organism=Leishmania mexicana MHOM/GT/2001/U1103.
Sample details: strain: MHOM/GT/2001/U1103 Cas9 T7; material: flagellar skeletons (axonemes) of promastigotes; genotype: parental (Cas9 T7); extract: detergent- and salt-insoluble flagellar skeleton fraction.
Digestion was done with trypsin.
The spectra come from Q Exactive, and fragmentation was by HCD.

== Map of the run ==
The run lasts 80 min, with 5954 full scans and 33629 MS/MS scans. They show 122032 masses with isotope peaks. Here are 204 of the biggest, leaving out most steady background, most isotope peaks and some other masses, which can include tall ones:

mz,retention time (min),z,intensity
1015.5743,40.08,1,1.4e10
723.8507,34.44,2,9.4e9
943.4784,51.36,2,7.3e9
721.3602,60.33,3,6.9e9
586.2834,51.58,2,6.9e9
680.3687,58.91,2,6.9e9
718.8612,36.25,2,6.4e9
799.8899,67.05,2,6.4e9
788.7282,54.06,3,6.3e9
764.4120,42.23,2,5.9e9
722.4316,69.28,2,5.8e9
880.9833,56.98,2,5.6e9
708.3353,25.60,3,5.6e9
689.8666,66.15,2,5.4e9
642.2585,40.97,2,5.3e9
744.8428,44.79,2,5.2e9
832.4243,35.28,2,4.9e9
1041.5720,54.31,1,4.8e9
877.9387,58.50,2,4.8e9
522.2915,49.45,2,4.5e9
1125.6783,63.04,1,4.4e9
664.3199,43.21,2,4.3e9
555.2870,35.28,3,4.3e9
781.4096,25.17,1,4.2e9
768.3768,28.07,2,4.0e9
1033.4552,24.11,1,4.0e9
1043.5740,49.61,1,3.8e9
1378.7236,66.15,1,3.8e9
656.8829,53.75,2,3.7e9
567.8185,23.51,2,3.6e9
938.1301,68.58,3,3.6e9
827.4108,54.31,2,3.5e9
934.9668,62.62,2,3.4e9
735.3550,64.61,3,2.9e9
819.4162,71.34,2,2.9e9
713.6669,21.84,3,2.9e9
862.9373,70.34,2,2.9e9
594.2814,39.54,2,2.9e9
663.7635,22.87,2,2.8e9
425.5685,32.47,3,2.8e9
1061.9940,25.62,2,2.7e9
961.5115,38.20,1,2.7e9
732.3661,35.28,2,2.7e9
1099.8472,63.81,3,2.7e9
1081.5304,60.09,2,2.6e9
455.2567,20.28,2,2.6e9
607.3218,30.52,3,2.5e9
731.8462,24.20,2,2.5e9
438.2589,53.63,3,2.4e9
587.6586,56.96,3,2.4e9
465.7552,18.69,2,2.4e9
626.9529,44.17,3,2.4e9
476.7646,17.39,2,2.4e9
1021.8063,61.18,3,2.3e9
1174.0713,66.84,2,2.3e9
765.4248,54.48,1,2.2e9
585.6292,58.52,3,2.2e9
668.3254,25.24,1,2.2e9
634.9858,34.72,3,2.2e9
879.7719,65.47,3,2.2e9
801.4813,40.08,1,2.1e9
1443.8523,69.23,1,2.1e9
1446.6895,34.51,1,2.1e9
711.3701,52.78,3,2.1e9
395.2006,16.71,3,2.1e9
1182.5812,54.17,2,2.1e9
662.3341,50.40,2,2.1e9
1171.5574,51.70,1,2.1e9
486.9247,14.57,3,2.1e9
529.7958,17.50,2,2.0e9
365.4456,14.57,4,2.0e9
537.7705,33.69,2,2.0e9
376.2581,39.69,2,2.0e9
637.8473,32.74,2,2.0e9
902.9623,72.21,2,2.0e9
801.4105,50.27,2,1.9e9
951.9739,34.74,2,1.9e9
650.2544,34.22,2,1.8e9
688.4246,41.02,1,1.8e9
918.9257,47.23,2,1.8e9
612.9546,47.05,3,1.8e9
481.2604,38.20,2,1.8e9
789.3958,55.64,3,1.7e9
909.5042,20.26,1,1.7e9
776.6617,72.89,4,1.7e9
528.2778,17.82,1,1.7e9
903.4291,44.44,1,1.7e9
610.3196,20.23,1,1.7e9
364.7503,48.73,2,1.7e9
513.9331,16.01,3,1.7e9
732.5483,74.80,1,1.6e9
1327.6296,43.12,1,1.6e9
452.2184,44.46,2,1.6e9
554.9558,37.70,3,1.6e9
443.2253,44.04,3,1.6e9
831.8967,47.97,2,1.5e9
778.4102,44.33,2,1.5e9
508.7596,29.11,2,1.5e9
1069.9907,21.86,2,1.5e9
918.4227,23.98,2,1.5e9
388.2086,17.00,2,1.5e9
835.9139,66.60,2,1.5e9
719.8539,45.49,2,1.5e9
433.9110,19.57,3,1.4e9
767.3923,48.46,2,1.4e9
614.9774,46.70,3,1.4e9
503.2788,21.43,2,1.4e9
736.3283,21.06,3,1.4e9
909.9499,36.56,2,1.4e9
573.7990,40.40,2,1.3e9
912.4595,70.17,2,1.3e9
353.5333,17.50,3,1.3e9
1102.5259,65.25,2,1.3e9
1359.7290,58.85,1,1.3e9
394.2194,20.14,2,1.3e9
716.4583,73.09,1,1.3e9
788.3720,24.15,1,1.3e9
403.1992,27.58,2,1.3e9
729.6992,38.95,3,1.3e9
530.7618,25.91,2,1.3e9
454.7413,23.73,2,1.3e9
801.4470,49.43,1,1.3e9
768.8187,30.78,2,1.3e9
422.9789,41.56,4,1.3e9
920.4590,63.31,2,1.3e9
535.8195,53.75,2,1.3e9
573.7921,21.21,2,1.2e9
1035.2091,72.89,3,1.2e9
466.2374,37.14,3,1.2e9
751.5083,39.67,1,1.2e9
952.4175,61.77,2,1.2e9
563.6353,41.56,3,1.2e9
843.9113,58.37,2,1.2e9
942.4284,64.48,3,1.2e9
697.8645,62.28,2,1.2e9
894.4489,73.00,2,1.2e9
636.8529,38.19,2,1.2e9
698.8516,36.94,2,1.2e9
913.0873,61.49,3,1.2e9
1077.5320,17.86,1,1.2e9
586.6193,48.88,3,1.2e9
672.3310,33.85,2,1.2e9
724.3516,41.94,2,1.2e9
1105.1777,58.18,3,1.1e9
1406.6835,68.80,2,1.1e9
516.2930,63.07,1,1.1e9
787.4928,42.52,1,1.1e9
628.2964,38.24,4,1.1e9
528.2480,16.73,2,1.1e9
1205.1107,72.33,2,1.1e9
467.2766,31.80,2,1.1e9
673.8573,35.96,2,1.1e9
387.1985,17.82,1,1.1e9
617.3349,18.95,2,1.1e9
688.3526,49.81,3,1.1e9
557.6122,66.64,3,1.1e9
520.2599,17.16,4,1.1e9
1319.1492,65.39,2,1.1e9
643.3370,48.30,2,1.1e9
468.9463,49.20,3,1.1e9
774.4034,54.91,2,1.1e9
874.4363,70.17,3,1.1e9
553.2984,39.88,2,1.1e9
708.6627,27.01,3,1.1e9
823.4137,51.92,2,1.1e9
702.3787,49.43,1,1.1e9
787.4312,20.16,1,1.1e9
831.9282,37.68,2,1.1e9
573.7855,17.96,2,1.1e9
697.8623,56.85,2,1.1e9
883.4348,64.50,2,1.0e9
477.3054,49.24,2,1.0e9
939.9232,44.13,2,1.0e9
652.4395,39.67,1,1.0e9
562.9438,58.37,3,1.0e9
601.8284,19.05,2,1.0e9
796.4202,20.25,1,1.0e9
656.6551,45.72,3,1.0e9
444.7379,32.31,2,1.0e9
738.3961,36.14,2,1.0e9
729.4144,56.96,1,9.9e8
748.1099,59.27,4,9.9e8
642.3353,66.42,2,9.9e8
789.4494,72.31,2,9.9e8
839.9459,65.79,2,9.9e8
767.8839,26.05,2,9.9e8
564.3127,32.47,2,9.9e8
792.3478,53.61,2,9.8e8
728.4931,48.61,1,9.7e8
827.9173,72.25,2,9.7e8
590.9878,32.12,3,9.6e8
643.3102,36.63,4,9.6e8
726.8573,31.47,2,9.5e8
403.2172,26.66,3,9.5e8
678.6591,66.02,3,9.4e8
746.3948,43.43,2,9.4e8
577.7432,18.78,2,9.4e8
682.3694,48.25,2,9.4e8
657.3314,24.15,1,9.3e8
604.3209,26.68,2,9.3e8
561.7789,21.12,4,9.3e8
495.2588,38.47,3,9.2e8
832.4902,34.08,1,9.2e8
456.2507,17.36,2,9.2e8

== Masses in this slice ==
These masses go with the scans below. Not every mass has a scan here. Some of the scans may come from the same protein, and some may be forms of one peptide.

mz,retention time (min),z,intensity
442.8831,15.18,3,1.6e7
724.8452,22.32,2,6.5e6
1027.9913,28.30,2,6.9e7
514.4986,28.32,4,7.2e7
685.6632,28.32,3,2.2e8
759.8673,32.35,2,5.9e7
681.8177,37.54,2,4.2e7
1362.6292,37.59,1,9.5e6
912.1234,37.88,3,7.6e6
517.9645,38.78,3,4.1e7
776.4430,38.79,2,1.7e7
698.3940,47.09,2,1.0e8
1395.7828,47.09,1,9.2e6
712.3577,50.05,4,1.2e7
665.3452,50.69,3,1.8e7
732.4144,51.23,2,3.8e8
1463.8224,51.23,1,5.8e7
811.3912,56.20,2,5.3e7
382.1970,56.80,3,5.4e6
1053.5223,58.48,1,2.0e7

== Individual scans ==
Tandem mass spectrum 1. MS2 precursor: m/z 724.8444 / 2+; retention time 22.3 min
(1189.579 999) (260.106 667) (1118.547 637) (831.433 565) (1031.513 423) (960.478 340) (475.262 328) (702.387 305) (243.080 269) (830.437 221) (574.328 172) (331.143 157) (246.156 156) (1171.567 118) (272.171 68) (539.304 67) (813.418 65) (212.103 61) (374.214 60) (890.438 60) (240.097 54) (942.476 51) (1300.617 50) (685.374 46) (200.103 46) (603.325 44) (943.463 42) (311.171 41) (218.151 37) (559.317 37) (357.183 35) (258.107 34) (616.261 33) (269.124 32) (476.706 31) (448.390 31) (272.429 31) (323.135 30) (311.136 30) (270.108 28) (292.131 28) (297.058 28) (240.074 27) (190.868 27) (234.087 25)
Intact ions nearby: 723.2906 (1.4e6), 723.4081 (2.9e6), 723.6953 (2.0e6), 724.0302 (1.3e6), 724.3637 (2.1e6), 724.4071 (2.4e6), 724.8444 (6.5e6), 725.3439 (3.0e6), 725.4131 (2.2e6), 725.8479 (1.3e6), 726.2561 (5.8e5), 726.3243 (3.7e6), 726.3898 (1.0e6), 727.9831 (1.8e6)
First choice: MQASAEEQVTQAR, 99%
Protein: Uncharacterized protein (LMXM_36_3220, E9ATA0)
Fragment matches:
200.103 QA internal
240.097 EQ-H2O internal
243.080 b2-NH3
246.156 y2
258.107 EQ internal
260.106 b2
331.143 b3
374.214 y3
475.262 y4
574.328 y5
702.387 y6
813.418 y7-H2O
831.433 y7
960.478 y8
1031.513 y9
1118.547 y10
1171.567 y11-H2O
1189.579 y11
1300.617 y12-NH3

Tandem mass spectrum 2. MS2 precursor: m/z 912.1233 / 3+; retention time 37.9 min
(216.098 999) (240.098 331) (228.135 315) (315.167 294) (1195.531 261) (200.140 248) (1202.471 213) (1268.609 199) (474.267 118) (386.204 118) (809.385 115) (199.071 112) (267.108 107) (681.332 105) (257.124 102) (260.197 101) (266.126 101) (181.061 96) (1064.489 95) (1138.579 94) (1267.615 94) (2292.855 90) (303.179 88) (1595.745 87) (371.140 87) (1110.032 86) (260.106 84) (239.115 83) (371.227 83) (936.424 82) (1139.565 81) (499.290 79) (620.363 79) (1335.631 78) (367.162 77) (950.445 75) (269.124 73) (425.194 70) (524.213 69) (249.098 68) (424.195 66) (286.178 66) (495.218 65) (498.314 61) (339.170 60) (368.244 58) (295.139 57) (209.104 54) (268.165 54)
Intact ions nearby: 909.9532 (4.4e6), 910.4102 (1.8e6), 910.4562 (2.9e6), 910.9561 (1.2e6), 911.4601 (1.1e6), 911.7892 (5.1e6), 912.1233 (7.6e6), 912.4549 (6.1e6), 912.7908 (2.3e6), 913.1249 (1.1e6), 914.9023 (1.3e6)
First choice: SQVASAHQSALDASLEHEQEVQQLK picked at isotope +1, 85%
Protein: Uncharacterized protein (LMXM_36_3220, E9ATA0)
Fragment matches:
199.071 b2-NH3
216.098 b2
260.197 y2
315.167 b3
371.227 y3-NH3
386.204 b4
424.195 SAHQ internal
499.290 y4-NH3
524.213 EHEQ internal
681.332 b7
809.385 b8
950.445 b10-NH3
1138.579 y9
1267.615 y10
1268.609 y10 iso1
1335.631 b14-H2O
1595.745 b16

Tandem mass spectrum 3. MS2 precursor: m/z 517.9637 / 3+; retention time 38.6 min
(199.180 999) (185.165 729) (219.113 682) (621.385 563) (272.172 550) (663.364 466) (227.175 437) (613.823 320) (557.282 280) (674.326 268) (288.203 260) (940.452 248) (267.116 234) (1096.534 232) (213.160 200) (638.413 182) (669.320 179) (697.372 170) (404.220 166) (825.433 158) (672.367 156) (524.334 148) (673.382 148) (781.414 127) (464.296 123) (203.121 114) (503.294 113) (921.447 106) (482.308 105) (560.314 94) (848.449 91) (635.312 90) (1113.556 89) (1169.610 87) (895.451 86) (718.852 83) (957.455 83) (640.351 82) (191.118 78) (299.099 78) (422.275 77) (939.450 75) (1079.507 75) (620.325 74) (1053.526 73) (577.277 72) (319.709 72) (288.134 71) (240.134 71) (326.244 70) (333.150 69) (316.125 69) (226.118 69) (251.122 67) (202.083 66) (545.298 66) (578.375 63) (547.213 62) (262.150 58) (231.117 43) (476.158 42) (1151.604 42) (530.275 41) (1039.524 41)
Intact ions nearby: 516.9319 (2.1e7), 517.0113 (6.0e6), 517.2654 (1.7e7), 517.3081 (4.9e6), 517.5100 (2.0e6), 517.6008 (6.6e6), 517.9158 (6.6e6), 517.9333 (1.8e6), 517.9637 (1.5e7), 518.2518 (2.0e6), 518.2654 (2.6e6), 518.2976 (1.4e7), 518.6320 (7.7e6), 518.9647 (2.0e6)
First choice: LIVISNNC(+57.02)PPIRR, 90%
Protein: 60S ribosomal protein L30 (LMXM_34_0240, E9B5R2)
Fragment matches:
199.180 a2
227.175 b2
316.125 SNN internal
319.709 y5 2+
326.244 b3
464.296 PPIR internal
476.158 SNNC(+57.02) internal
524.334 y4-NH3
557.282 y9 2+
613.823 y10 2+
621.385 y5-NH3
638.413 y5
663.364 y11 2+
781.414 y6-NH3
895.451 y7-NH3
1096.534 y9-NH3
1113.556 y9
Further peaks fit a co-eluting peptide: YMFAVDQGHVTQR/3 at m/z 517.92, with y4 503.294, y5 640.351, y6 697.372, y7 825.433, y9 1039.524

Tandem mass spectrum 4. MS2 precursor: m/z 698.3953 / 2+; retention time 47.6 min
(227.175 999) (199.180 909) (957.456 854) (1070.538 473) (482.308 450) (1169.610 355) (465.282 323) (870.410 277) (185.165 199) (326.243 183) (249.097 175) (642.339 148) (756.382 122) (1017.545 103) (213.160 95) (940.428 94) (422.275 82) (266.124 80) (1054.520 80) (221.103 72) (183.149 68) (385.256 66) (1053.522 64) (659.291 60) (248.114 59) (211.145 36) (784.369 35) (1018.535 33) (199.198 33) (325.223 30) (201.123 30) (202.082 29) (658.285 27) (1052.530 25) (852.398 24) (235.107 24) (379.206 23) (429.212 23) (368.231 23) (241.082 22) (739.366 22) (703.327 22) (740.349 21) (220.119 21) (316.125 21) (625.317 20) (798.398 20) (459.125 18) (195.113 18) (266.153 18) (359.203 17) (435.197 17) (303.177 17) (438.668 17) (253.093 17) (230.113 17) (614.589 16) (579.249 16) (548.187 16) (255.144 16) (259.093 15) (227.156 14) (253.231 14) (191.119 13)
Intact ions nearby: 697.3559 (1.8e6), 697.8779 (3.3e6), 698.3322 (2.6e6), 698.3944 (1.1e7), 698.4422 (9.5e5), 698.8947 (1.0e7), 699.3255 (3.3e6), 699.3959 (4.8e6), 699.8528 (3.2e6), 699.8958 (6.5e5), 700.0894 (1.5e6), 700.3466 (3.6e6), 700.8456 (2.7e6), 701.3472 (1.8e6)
Compared with scan 3, this peptide measures about 156.09 Da lighter. The peaks in common include that scan's b2 and b3. Shifted by that mass: that scan's y5 to 482.308 (y4 here), y9 to 957.456 (y8 here).
First choice: LIVISNNC(+57.02)PPIR, 99%
Protein: 60S ribosomal protein L30 (LMXM_34_0240, E9B5R2)
Fragment matches:
183.149 PI-CO internal
185.165 IV-CO internal
195.113 PP internal
199.180 a2
201.123 IS internal
202.082 SN internal
211.145 PI internal
213.160 IV internal
227.175 b2
316.125 SNN internal
326.243 b3
368.231 y3-NH3
385.256 y3
429.212 ISNN internal
465.282 y4-NH3
482.308 y4
625.317 y5-NH3
642.339 y5
756.382 y6
940.428 y8-NH3
957.456 y8
1052.530 y9-H2O
1053.522 y9-NH3
1054.520 y9-NH3 iso1
1070.538 y9
1169.610 y10

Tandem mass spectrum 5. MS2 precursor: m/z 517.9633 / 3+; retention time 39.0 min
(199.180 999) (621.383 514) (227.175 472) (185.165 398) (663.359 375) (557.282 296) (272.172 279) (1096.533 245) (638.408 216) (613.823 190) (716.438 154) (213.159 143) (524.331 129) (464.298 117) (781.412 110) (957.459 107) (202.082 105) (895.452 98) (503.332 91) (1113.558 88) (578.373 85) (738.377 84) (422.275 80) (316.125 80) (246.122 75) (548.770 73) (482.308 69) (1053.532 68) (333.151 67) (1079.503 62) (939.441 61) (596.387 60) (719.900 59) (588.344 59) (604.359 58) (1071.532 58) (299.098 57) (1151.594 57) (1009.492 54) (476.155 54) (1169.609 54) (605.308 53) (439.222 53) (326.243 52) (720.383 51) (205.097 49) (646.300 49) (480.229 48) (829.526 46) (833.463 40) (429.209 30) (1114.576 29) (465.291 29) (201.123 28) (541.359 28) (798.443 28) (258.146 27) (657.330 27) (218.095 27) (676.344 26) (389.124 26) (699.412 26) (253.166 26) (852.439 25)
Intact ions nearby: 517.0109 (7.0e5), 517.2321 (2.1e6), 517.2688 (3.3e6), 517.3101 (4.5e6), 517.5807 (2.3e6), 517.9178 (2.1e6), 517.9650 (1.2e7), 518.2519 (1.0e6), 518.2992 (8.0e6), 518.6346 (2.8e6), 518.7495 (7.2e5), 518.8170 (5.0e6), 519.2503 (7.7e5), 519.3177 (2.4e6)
The same precursor as scan 3 and at about the same time. Recurring here: that scan's b2, b3, y5, y9, y9 2+, y10 2+ and y11 2+.
First choice: LIVISNNC(+57.02)PPIRR, 99%
Protein: 60S ribosomal protein L30 (LMXM_34_0240, E9B5R2)
Fragment matches:
185.165 IV-CO internal
199.180 a2
201.123 IS internal
202.082 SN internal
213.159 IV internal
227.175 b2
316.125 SNN internal
326.243 b3
389.124 NNC(+57.02) internal
429.209 ISNN internal
464.298 PPIR internal
476.155 SNNC(+57.02) internal
524.331 y4-NH3
541.359 y4
548.770 y9-NH3 2+
557.282 y9 2+
605.308 y10-NH3 2+
613.823 y10 2+
621.383 y5-NH3
638.408 y5
663.359 y11 2+
719.900 y12 2+
781.412 y6-NH3
798.443 y6
895.452 y7-NH3
1009.492 y8-NH3
1096.533 y9-NH3
1113.558 y9

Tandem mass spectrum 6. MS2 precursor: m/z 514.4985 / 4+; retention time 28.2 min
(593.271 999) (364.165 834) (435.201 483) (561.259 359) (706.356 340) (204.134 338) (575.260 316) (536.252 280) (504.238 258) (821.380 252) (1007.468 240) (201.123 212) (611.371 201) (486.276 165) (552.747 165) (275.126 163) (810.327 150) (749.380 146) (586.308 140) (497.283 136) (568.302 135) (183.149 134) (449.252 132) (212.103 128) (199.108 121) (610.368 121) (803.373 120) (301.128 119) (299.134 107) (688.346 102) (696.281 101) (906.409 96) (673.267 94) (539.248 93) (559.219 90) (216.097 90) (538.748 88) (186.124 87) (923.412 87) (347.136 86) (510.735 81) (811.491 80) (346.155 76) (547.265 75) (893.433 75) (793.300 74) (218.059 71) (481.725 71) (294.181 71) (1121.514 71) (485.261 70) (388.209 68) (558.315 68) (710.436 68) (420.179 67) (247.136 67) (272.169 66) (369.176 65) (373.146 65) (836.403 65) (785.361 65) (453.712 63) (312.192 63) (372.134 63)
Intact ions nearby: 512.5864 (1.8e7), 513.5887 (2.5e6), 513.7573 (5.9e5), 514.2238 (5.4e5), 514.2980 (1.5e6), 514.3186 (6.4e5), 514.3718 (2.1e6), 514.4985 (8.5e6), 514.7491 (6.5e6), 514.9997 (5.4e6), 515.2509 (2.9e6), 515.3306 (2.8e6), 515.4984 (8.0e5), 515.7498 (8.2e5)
First choice: TPIHHYSGNNLDLGTAC(+57.02)GK, 99%
Protein: 60S ribosomal protein L30 (LMXM_34_0240, E9B5R2)
Fragment matches:
186.124 y2-H2O
199.108 b2
204.134 y2
218.059 C(+57.02)G internal
275.126 HH internal
294.181 b3-H2O
301.128 HY internal
312.192 b3
346.155 y3-H2O
347.136 y3-NH3
364.165 y3
373.146 SGNN internal
388.209 IHH internal
435.201 y4
449.252 b4
485.261 PIHH internal
504.238 b9 2+
536.252 y5
552.747 b10-NH3 2+
558.315 a5
561.259 b10 2+
568.302 b5-H2O
575.260 y6-H2O
586.308 b5
593.271 y6
688.346 y7-H2O
706.356 y7
749.380 b6
803.373 y8-H2O
821.380 y8
836.403 b7
893.433 b8
1007.468 b9
1121.514 b10

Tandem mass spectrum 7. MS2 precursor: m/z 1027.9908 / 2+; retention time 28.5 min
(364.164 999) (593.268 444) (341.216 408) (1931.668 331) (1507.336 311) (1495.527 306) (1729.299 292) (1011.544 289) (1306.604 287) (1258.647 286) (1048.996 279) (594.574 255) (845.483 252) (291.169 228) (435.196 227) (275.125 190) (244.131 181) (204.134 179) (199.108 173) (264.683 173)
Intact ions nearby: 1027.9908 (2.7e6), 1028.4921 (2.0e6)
The same neutral mass as scan 6, in a different charge state and at about the same time. Recurring here: scan 6's b2, y2, y3, y4 and y6.
First choice: TPIHHYSGNNLDLGTAC(+57.02)GK, 90%
Protein: 60S ribosomal protein L30 (LMXM_34_0240, E9B5R2)
Fragment matches:
199.108 b2
204.134 y2
364.164 y3
435.196 y4
593.268 y6
1306.604 y13

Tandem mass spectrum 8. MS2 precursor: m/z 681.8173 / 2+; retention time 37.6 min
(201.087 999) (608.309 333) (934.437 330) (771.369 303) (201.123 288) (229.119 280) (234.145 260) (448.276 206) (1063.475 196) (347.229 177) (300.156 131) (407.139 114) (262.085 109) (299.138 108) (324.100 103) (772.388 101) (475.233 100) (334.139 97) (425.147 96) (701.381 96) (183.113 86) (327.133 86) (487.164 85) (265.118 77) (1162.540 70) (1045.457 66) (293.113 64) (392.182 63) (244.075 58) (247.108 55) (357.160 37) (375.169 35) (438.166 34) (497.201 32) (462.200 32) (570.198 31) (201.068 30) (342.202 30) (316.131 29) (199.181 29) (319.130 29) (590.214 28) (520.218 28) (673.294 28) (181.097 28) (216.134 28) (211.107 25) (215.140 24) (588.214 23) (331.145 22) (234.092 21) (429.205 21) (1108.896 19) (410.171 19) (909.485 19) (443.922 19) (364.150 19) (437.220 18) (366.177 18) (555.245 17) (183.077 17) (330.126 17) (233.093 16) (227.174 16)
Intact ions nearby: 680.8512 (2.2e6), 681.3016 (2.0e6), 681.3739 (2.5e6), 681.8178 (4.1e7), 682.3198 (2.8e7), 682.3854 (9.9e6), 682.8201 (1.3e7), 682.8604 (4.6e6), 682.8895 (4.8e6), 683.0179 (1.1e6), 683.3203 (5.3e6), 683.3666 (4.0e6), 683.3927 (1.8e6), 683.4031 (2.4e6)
First choice: AEVEYYC(+57.02)TLSK, 99%
Protein: 60S ribosomal protein L30 (LMXM_34_0240, E9B5R2)
Fragment matches:
183.077 b2-H2O
183.113 LS-H2O internal
201.087 b2
201.123 LS internal
211.107 EV-H2O internal
215.140 TL internal
216.134 y2-H2O
229.119 EV internal
234.092 C(+57.02)T-CO internal
234.145 y2
244.075 C(+57.02)T-H2O internal
262.085 C(+57.02)T internal
265.118 EY-CO internal
293.113 EY internal
299.138 YY-CO internal
300.156 b3
324.100 YC(+57.02) internal
327.133 YY internal
347.229 y3
357.160 C(+57.02)TL-H2O internal
375.169 C(+57.02)TL internal
392.182 VEY internal
407.139 YC(+57.02)T-H2O internal
425.147 YC(+57.02)T internal
448.276 y4
462.200 C(+57.02)TLS internal
487.164 YYC(+57.02) internal
555.245 VEYY internal
588.214 YYC(+57.02)T internal
608.309 y5
771.369 y6
934.437 y7
1045.457 y8-H2O
1063.475 y8
1162.540 y9

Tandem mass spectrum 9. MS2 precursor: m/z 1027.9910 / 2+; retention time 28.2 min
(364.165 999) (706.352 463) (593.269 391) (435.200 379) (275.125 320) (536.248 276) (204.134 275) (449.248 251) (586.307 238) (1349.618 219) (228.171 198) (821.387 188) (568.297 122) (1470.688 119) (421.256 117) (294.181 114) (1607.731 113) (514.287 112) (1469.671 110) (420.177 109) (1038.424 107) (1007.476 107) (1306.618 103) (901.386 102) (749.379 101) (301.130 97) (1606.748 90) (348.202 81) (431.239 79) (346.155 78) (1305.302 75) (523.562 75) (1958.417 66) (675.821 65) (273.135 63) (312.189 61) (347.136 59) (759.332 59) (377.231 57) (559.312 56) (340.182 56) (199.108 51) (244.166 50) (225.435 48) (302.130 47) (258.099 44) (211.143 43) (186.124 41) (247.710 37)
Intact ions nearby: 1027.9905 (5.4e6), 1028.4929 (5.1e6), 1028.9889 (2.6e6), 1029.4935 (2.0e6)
Same precursor as scan 7 and at about the same time. Recurring here: scan 7's b2, y2, y3, y4, y6 and y13.
First choice: TPIHHYSGNNLDLGTAC(+57.02)GK, 99%
Protein: 60S ribosomal protein L30 (LMXM_34_0240, E9B5R2)
Fragment matches:
186.124 y2-H2O
199.108 b2
204.134 y2
211.143 PI internal
273.135 HY-CO internal
275.125 HH internal
294.181 b3-H2O
301.130 HY internal
312.189 b3
346.155 y3-H2O
347.136 y3-NH3
348.202 PIH internal
364.165 y3
421.256 a4
431.239 b4-H2O
435.200 y4
449.248 b4
536.248 y5
568.297 b5-H2O
586.307 b5
593.269 y6
706.352 y7
749.379 b6
821.387 y8
1007.476 b9
1306.618 y13
1349.618 b12
1469.671 y14
1606.748 y15

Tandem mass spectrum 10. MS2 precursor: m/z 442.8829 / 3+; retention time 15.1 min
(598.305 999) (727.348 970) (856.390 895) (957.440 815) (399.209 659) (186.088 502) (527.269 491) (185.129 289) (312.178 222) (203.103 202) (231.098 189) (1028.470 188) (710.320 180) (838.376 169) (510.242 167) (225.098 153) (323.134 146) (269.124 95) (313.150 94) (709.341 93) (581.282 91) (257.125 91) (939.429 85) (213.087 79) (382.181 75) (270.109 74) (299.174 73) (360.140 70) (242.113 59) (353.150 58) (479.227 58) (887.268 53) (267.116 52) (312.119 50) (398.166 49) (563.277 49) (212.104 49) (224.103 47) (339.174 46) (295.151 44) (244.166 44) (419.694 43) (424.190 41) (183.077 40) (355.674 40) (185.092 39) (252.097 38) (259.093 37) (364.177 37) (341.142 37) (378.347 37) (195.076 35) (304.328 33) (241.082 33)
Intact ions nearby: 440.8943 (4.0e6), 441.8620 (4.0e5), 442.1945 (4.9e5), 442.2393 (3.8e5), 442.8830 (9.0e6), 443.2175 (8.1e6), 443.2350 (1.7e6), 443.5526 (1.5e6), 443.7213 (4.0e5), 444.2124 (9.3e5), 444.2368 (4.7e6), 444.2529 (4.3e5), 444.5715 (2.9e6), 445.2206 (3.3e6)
First choice: LANATEEAQSHR, 90%
Protein: Uncharacterized protein (LMXM_36_3220, E9ATA0)
Fragment matches:
185.129 b2
186.088 AN internal
203.103 TE-CO internal
213.087 TE-H2O internal
225.098 SH internal
231.098 TE internal
241.082 EE-H2O internal
257.125 ANA internal
259.093 EE internal
295.151 y2-NH3
299.174 b3
312.178 y2
360.140 TEE internal
364.177 y6 2+
382.181 y3-NH3
399.209 y3
419.694 y7-H2O 2+
479.227 y8 2+
510.242 y4-NH3
527.269 y4
581.282 y5-NH3
598.305 y5
709.341 y6-H2O
710.320 y6-NH3
727.348 y6
838.376 y7-H2O
856.390 y7
939.429 y8-H2O
957.440 y8
1028.470 y9

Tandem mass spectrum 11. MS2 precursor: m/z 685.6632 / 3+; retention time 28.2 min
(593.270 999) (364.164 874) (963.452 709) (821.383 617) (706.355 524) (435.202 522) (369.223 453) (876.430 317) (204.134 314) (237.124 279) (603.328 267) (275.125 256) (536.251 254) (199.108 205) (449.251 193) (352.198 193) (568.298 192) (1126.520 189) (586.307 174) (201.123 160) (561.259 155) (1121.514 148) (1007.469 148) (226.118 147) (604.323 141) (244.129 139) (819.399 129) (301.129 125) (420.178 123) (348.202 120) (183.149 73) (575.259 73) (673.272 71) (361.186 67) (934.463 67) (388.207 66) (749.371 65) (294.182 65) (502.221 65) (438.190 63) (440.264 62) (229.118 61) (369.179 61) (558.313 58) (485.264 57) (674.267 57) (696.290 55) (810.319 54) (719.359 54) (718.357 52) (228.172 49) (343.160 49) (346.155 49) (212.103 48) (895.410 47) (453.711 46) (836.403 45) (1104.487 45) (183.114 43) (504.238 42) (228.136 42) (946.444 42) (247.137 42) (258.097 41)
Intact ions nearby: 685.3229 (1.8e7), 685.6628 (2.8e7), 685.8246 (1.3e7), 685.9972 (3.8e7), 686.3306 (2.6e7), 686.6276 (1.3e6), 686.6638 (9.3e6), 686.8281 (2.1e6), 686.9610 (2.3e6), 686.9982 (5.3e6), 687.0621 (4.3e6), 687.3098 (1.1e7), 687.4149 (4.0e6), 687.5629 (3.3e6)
Same neutral mass as scan 9, in a different charge state and at about the same time. Recurring here: scan 9's b9, y2, y3, y4, y5, y6, y7 and y8.
First choice: TPIHHYSGNNLDLGTAC(+57.02)GK, 99%
Protein: 60S ribosomal protein L30 (LMXM_34_0240, E9B5R2)
Fragment matches:
199.108 b2
201.123 LD-CO internal
204.134 y2
228.136 NL internal
229.118 LD internal
275.125 HH internal
294.182 b3-H2O
301.129 HY internal
343.160 NLD internal
346.155 y3-H2O
348.202 PIH internal
364.164 y3
388.207 IHH internal
435.202 y4
438.190 HHY internal
449.251 b4
485.264 PIHH internal
504.238 b9 2+
536.251 y5
558.313 a5
561.259 b10 2+
568.298 b5-H2O
575.259 y6-H2O
586.307 b5
593.270 y6
706.355 y7
749.371 b6
821.383 y8
836.403 b7
934.463 y9
1007.469 b9
1104.487 b10-NH3
1121.514 b10
Further peaks fit a co-eluting peptide: AATYSGTDYAPPR/2 at m/z 685.32, with b3 244.129, y3 369.223, y4 440.264, y5 603.328, y7 819.399, y9 963.452, y10 1126.520

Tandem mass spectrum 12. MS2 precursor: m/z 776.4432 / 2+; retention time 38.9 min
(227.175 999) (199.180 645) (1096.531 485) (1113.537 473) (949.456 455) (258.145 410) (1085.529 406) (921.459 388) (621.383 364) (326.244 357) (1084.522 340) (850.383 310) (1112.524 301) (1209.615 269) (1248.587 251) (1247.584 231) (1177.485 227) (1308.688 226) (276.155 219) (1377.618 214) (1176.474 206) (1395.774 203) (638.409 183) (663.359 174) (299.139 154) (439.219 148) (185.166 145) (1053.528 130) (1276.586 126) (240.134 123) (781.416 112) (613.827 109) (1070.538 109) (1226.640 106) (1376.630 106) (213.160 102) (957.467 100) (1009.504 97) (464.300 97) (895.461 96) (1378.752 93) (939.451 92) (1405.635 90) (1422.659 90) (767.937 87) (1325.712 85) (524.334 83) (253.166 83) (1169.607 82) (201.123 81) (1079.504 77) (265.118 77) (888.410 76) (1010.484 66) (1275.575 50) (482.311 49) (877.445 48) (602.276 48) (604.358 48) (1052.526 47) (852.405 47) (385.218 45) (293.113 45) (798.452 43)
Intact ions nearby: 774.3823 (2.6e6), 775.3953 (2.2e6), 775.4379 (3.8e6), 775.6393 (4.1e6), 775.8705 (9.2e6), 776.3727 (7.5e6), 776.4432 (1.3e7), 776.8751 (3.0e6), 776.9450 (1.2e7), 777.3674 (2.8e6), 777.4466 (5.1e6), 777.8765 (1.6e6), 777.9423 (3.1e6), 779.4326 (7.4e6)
Same neutral mass as scan 3, at another charge and at about the same time. The peaks in common include scan 3's b2, b3, y5, y10 2+ and y11 2+.
First choice: LIVISNNC(+57.02)PPIRR, 90%
Protein: 60S ribosomal protein L30 (LMXM_34_0240, E9B5R2)
Fragment matches:
185.166 IV-CO internal
199.180 a2
201.123 IS internal
213.160 IV internal
227.175 b2
326.244 b3
464.300 PPIR internal
524.334 y4-NH3
613.827 y10 2+
621.383 y5-NH3
638.409 y5
663.359 y11 2+
767.937 p-NH3 2+
781.416 y6-NH3
895.461 y7-NH3
1009.504 y8-NH3
1096.531 y9-NH3
1209.615 y10-NH3
1226.640 y10
1308.688 y11-NH3
1325.712 y11

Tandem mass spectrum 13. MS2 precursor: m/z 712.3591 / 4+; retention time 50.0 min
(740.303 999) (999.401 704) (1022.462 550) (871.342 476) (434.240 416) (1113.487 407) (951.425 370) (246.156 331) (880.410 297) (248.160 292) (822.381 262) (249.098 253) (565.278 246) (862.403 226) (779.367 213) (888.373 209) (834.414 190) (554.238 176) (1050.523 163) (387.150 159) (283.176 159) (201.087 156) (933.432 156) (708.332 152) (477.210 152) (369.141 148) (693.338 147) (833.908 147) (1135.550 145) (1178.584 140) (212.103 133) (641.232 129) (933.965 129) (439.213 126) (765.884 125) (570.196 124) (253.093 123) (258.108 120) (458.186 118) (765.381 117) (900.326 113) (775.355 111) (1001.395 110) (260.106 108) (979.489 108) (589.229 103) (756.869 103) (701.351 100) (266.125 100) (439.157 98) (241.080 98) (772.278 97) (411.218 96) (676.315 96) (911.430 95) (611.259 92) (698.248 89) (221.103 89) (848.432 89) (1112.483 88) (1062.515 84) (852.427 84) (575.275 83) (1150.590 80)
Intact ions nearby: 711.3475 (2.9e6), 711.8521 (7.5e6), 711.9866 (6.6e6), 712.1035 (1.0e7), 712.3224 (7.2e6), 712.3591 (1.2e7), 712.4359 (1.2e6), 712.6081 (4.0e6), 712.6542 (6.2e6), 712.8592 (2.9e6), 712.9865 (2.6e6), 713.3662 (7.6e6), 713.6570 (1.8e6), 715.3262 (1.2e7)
First choice: ERYSTAATVAQHQVEELRAEAEEAR picked at isotope +2, 90%
Protein: Uncharacterized protein (LMXM_36_3220, E9ATA0)
Fragment matches:
246.156 y2
439.213 b12 3+
575.275 y5
701.351 y12 2+
708.332 b6
756.869 y13-NH3 2+
765.381 y13 2+
765.884 y13 2+ iso1
775.355 y7
779.367 b7
833.908 y14 2+
834.414 y14 2+ iso1
862.403 b8-H2O
880.410 b8
979.489 b9
1050.523 b10
1062.515 b19-NH3 2+
1135.550 b20 2+
1150.590 a11
1178.584 b11

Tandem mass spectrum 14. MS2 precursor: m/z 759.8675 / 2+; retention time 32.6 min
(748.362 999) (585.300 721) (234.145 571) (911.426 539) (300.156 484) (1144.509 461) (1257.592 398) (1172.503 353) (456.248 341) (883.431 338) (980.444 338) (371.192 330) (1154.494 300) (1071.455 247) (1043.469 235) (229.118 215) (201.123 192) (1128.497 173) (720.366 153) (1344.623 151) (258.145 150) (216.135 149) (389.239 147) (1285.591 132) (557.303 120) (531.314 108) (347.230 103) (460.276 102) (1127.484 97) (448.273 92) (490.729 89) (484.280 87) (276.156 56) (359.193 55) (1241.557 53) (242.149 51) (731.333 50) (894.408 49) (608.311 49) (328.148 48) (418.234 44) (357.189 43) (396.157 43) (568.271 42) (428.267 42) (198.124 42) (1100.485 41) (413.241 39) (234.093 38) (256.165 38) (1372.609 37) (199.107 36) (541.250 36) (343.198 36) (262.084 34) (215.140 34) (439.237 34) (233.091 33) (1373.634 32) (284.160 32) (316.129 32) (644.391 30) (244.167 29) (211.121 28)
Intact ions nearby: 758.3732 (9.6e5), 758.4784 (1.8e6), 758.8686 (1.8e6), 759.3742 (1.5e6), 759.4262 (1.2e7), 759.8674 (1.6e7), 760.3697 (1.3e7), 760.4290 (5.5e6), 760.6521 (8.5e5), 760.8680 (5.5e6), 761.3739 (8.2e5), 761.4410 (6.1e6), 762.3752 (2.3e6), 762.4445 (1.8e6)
Compared with scan 8, this peptide measures about 156.10 Da heavier. Shared peaks include that scan's y2, y3, y4 and y5. Moved by the same mass: scan 8's b2 to 357.189 (b3 here).
First choice: RAEVEYYC(+57.02)TLSK, 99%
Protein: 60S ribosomal protein L30 (LMXM_34_0240, E9B5R2)
Fragment matches:
201.123 LS internal
211.121 b2-NH3
215.140 TL internal
216.135 y2-H2O
229.118 EV internal
234.145 y2
262.084 C(+57.02)T internal
300.156 AEV internal
347.230 y3
357.189 b3
448.273 y4
557.303 a5
568.271 b5-NH3
585.300 b5
608.311 y5
720.366 a6
731.333 b6-NH3
748.362 b6
883.431 a7
894.408 b7-NH3
911.426 b7
1071.455 b8
1144.509 a9
1154.494 b9-H2O
1172.503 b9
1257.592 a10
1285.591 b10
1344.623 y11-H2O
1372.609 b11

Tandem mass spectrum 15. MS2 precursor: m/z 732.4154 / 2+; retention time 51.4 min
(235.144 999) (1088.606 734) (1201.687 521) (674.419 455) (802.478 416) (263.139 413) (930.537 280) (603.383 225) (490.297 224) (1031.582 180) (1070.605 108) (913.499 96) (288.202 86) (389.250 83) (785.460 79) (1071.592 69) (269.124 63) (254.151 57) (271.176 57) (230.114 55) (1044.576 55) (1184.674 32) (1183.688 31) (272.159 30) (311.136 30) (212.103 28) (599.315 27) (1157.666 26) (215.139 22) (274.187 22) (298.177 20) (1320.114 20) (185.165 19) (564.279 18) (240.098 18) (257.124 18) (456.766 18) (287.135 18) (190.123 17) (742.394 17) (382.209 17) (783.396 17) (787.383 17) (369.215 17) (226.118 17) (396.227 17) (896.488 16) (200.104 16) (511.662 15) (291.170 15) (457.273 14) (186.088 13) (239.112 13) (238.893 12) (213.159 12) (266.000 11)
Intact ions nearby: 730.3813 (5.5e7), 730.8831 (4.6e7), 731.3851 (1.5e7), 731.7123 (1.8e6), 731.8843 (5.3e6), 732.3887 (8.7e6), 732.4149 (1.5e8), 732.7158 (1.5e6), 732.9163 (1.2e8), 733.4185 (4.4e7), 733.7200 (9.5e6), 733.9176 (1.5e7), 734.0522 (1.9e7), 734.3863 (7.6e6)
First choice: YVLGTQQALTTLR, 99%
Protein: 60S ribosomal protein L30 (LMXM_34_0240, E9B5R2)
Fragment matches:
185.165 VL-CO internal
200.104 QA internal
212.103 TQ-H2O internal
213.159 VL internal
215.139 LT internal
230.114 TQ internal
235.144 a2
254.151 LGT-H2O internal
257.124 QQ internal
263.139 b2
269.124 GTQ-H2O internal
271.176 y2-NH3
272.159 LGT internal
287.135 GTQ internal
288.202 y2
389.250 y3
456.766 y8-H2O 2+
490.297 y4
603.383 y5
674.419 y6
802.478 y7
930.537 y8
1031.582 y9
1088.606 y10
1183.688 y11-H2O
1201.687 y11

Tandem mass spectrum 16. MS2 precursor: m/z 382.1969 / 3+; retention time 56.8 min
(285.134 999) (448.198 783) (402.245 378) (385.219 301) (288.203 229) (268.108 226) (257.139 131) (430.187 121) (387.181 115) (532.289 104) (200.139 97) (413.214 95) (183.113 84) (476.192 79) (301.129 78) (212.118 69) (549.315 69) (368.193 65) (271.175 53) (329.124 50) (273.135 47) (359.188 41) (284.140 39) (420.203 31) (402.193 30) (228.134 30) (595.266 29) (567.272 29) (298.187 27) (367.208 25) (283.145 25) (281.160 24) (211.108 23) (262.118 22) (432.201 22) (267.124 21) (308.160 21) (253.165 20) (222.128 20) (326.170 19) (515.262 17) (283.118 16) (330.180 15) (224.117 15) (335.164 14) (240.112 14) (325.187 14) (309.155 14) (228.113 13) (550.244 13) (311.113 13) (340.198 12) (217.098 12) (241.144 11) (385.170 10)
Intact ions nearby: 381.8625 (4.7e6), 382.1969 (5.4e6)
First choice: not identified

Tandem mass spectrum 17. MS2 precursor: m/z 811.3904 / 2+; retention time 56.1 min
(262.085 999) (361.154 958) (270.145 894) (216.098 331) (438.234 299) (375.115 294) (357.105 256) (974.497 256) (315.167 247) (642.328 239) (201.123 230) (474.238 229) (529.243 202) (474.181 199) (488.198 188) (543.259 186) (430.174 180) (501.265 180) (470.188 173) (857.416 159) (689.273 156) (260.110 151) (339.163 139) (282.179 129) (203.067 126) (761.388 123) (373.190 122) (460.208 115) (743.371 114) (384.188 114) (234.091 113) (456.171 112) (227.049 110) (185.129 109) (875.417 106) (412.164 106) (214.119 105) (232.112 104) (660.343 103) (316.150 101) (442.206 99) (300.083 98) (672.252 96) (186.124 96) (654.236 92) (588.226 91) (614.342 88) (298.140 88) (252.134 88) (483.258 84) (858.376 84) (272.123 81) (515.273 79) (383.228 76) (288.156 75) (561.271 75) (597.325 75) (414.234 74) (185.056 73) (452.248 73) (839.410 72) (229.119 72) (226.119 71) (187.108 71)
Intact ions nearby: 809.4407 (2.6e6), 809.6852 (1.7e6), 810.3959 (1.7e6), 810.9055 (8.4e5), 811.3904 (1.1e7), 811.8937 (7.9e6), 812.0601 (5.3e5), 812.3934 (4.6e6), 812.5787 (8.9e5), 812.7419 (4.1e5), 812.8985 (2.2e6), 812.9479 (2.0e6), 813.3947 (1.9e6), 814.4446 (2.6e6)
First choice: TC(+57.02)VLSVTNVGDSDIAA, 99%
Protein: 60S ribosomal protein L30 (LMXM_34_0240, E9B5R2)
Fragment matches:
234.091 a2
262.085 b2
270.145 SVT-H2O internal
272.123 VGD internal
288.156 SVT internal
298.140 SDI-H2O internal
315.167 VTN internal
316.150 SDI internal
361.154 b3
373.190 C(+57.02)VL internal
375.115 GDSD internal
414.234 VTNV internal
474.238 b4
543.259 b5-H2O
561.271 b5
642.328 b6-H2O
660.343 b6
743.371 b7-H2O
761.388 b7
857.416 b8-H2O
974.497 b9

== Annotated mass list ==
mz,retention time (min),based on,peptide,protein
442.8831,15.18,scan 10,LANATEEAQSHR,Uncharacterized protein (E9ATA0)
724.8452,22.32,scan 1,MQASAEEQVTQAR,Uncharacterized protein (E9ATA0)
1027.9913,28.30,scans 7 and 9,TPIHHYSGNNLDLGTAC(+57.02)GK,60S ribosomal protein L30 (E9B5R2)
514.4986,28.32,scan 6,TPIHHYSGNNLDLGTAC(+57.02)GK,60S ribosomal protein L30 (E9B5R2)
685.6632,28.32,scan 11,TPIHHYSGNNLDLGTAC(+57.02)GK,60S ribosomal protein L30 (E9B5R2)
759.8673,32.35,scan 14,RAEVEYYC(+57.02)TLSK,60S ribosomal protein L30 (E9B5R2)
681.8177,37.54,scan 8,AEVEYYC(+57.02)TLSK,60S ribosomal protein L30 (E9B5R2)
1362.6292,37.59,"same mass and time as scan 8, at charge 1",AEVEYYC(+57.02)TLSK,60S ribosomal protein L30 (E9B5R2)
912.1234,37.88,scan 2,SQVASAHQSALDASLEHEQEVQQLK picked at isotope +1,Uncharacterized protein (E9ATA0)
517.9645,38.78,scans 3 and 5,LIVISNNC(+57.02)PPIRR,60S ribosomal protein L30 (E9B5R2)
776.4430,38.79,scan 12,LIVISNNC(+57.02)PPIRR,60S ribosomal protein L30 (E9B5R2)
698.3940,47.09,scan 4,LIVISNNC(+57.02)PPIR,60S ribosomal protein L30 (E9B5R2)
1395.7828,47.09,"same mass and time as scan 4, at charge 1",LIVISNNC(+57.02)PPIR,60S ribosomal protein L30 (E9B5R2)
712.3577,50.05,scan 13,ERYSTAATVAQHQVEELRAEAEEAR picked at isotope +2,Uncharacterized protein (E9ATA0)
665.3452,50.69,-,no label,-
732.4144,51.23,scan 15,YVLGTQQALTTLR,60S ribosomal protein L30 (E9B5R2)
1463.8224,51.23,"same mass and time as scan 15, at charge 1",YVLGTQQALTTLR,60S ribosomal protein L30 (E9B5R2)
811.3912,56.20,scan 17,TC(+57.02)VLSVTNVGDSDIAA,60S ribosomal protein L30 (E9B5R2)
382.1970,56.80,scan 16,no label,-
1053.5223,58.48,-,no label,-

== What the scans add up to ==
- Scans 1, 2, 10 and 13: 4 peptides of Uncharacterized protein (LMXM_36_3220, E9ATA0). These scans cover residues 89-113, 214-238, 294-306 and 421-432 of its 550 residues.
- Scans 3, 4, 5, 6, 7, 8, 9, 11, 12, 14, 15 and 17: 7 peptides of 60S ribosomal protein L30 (LMXM_34_0240, E9B5R2). These scans cover residues 25-37, 43-85 and 89-104 of its 104 residues.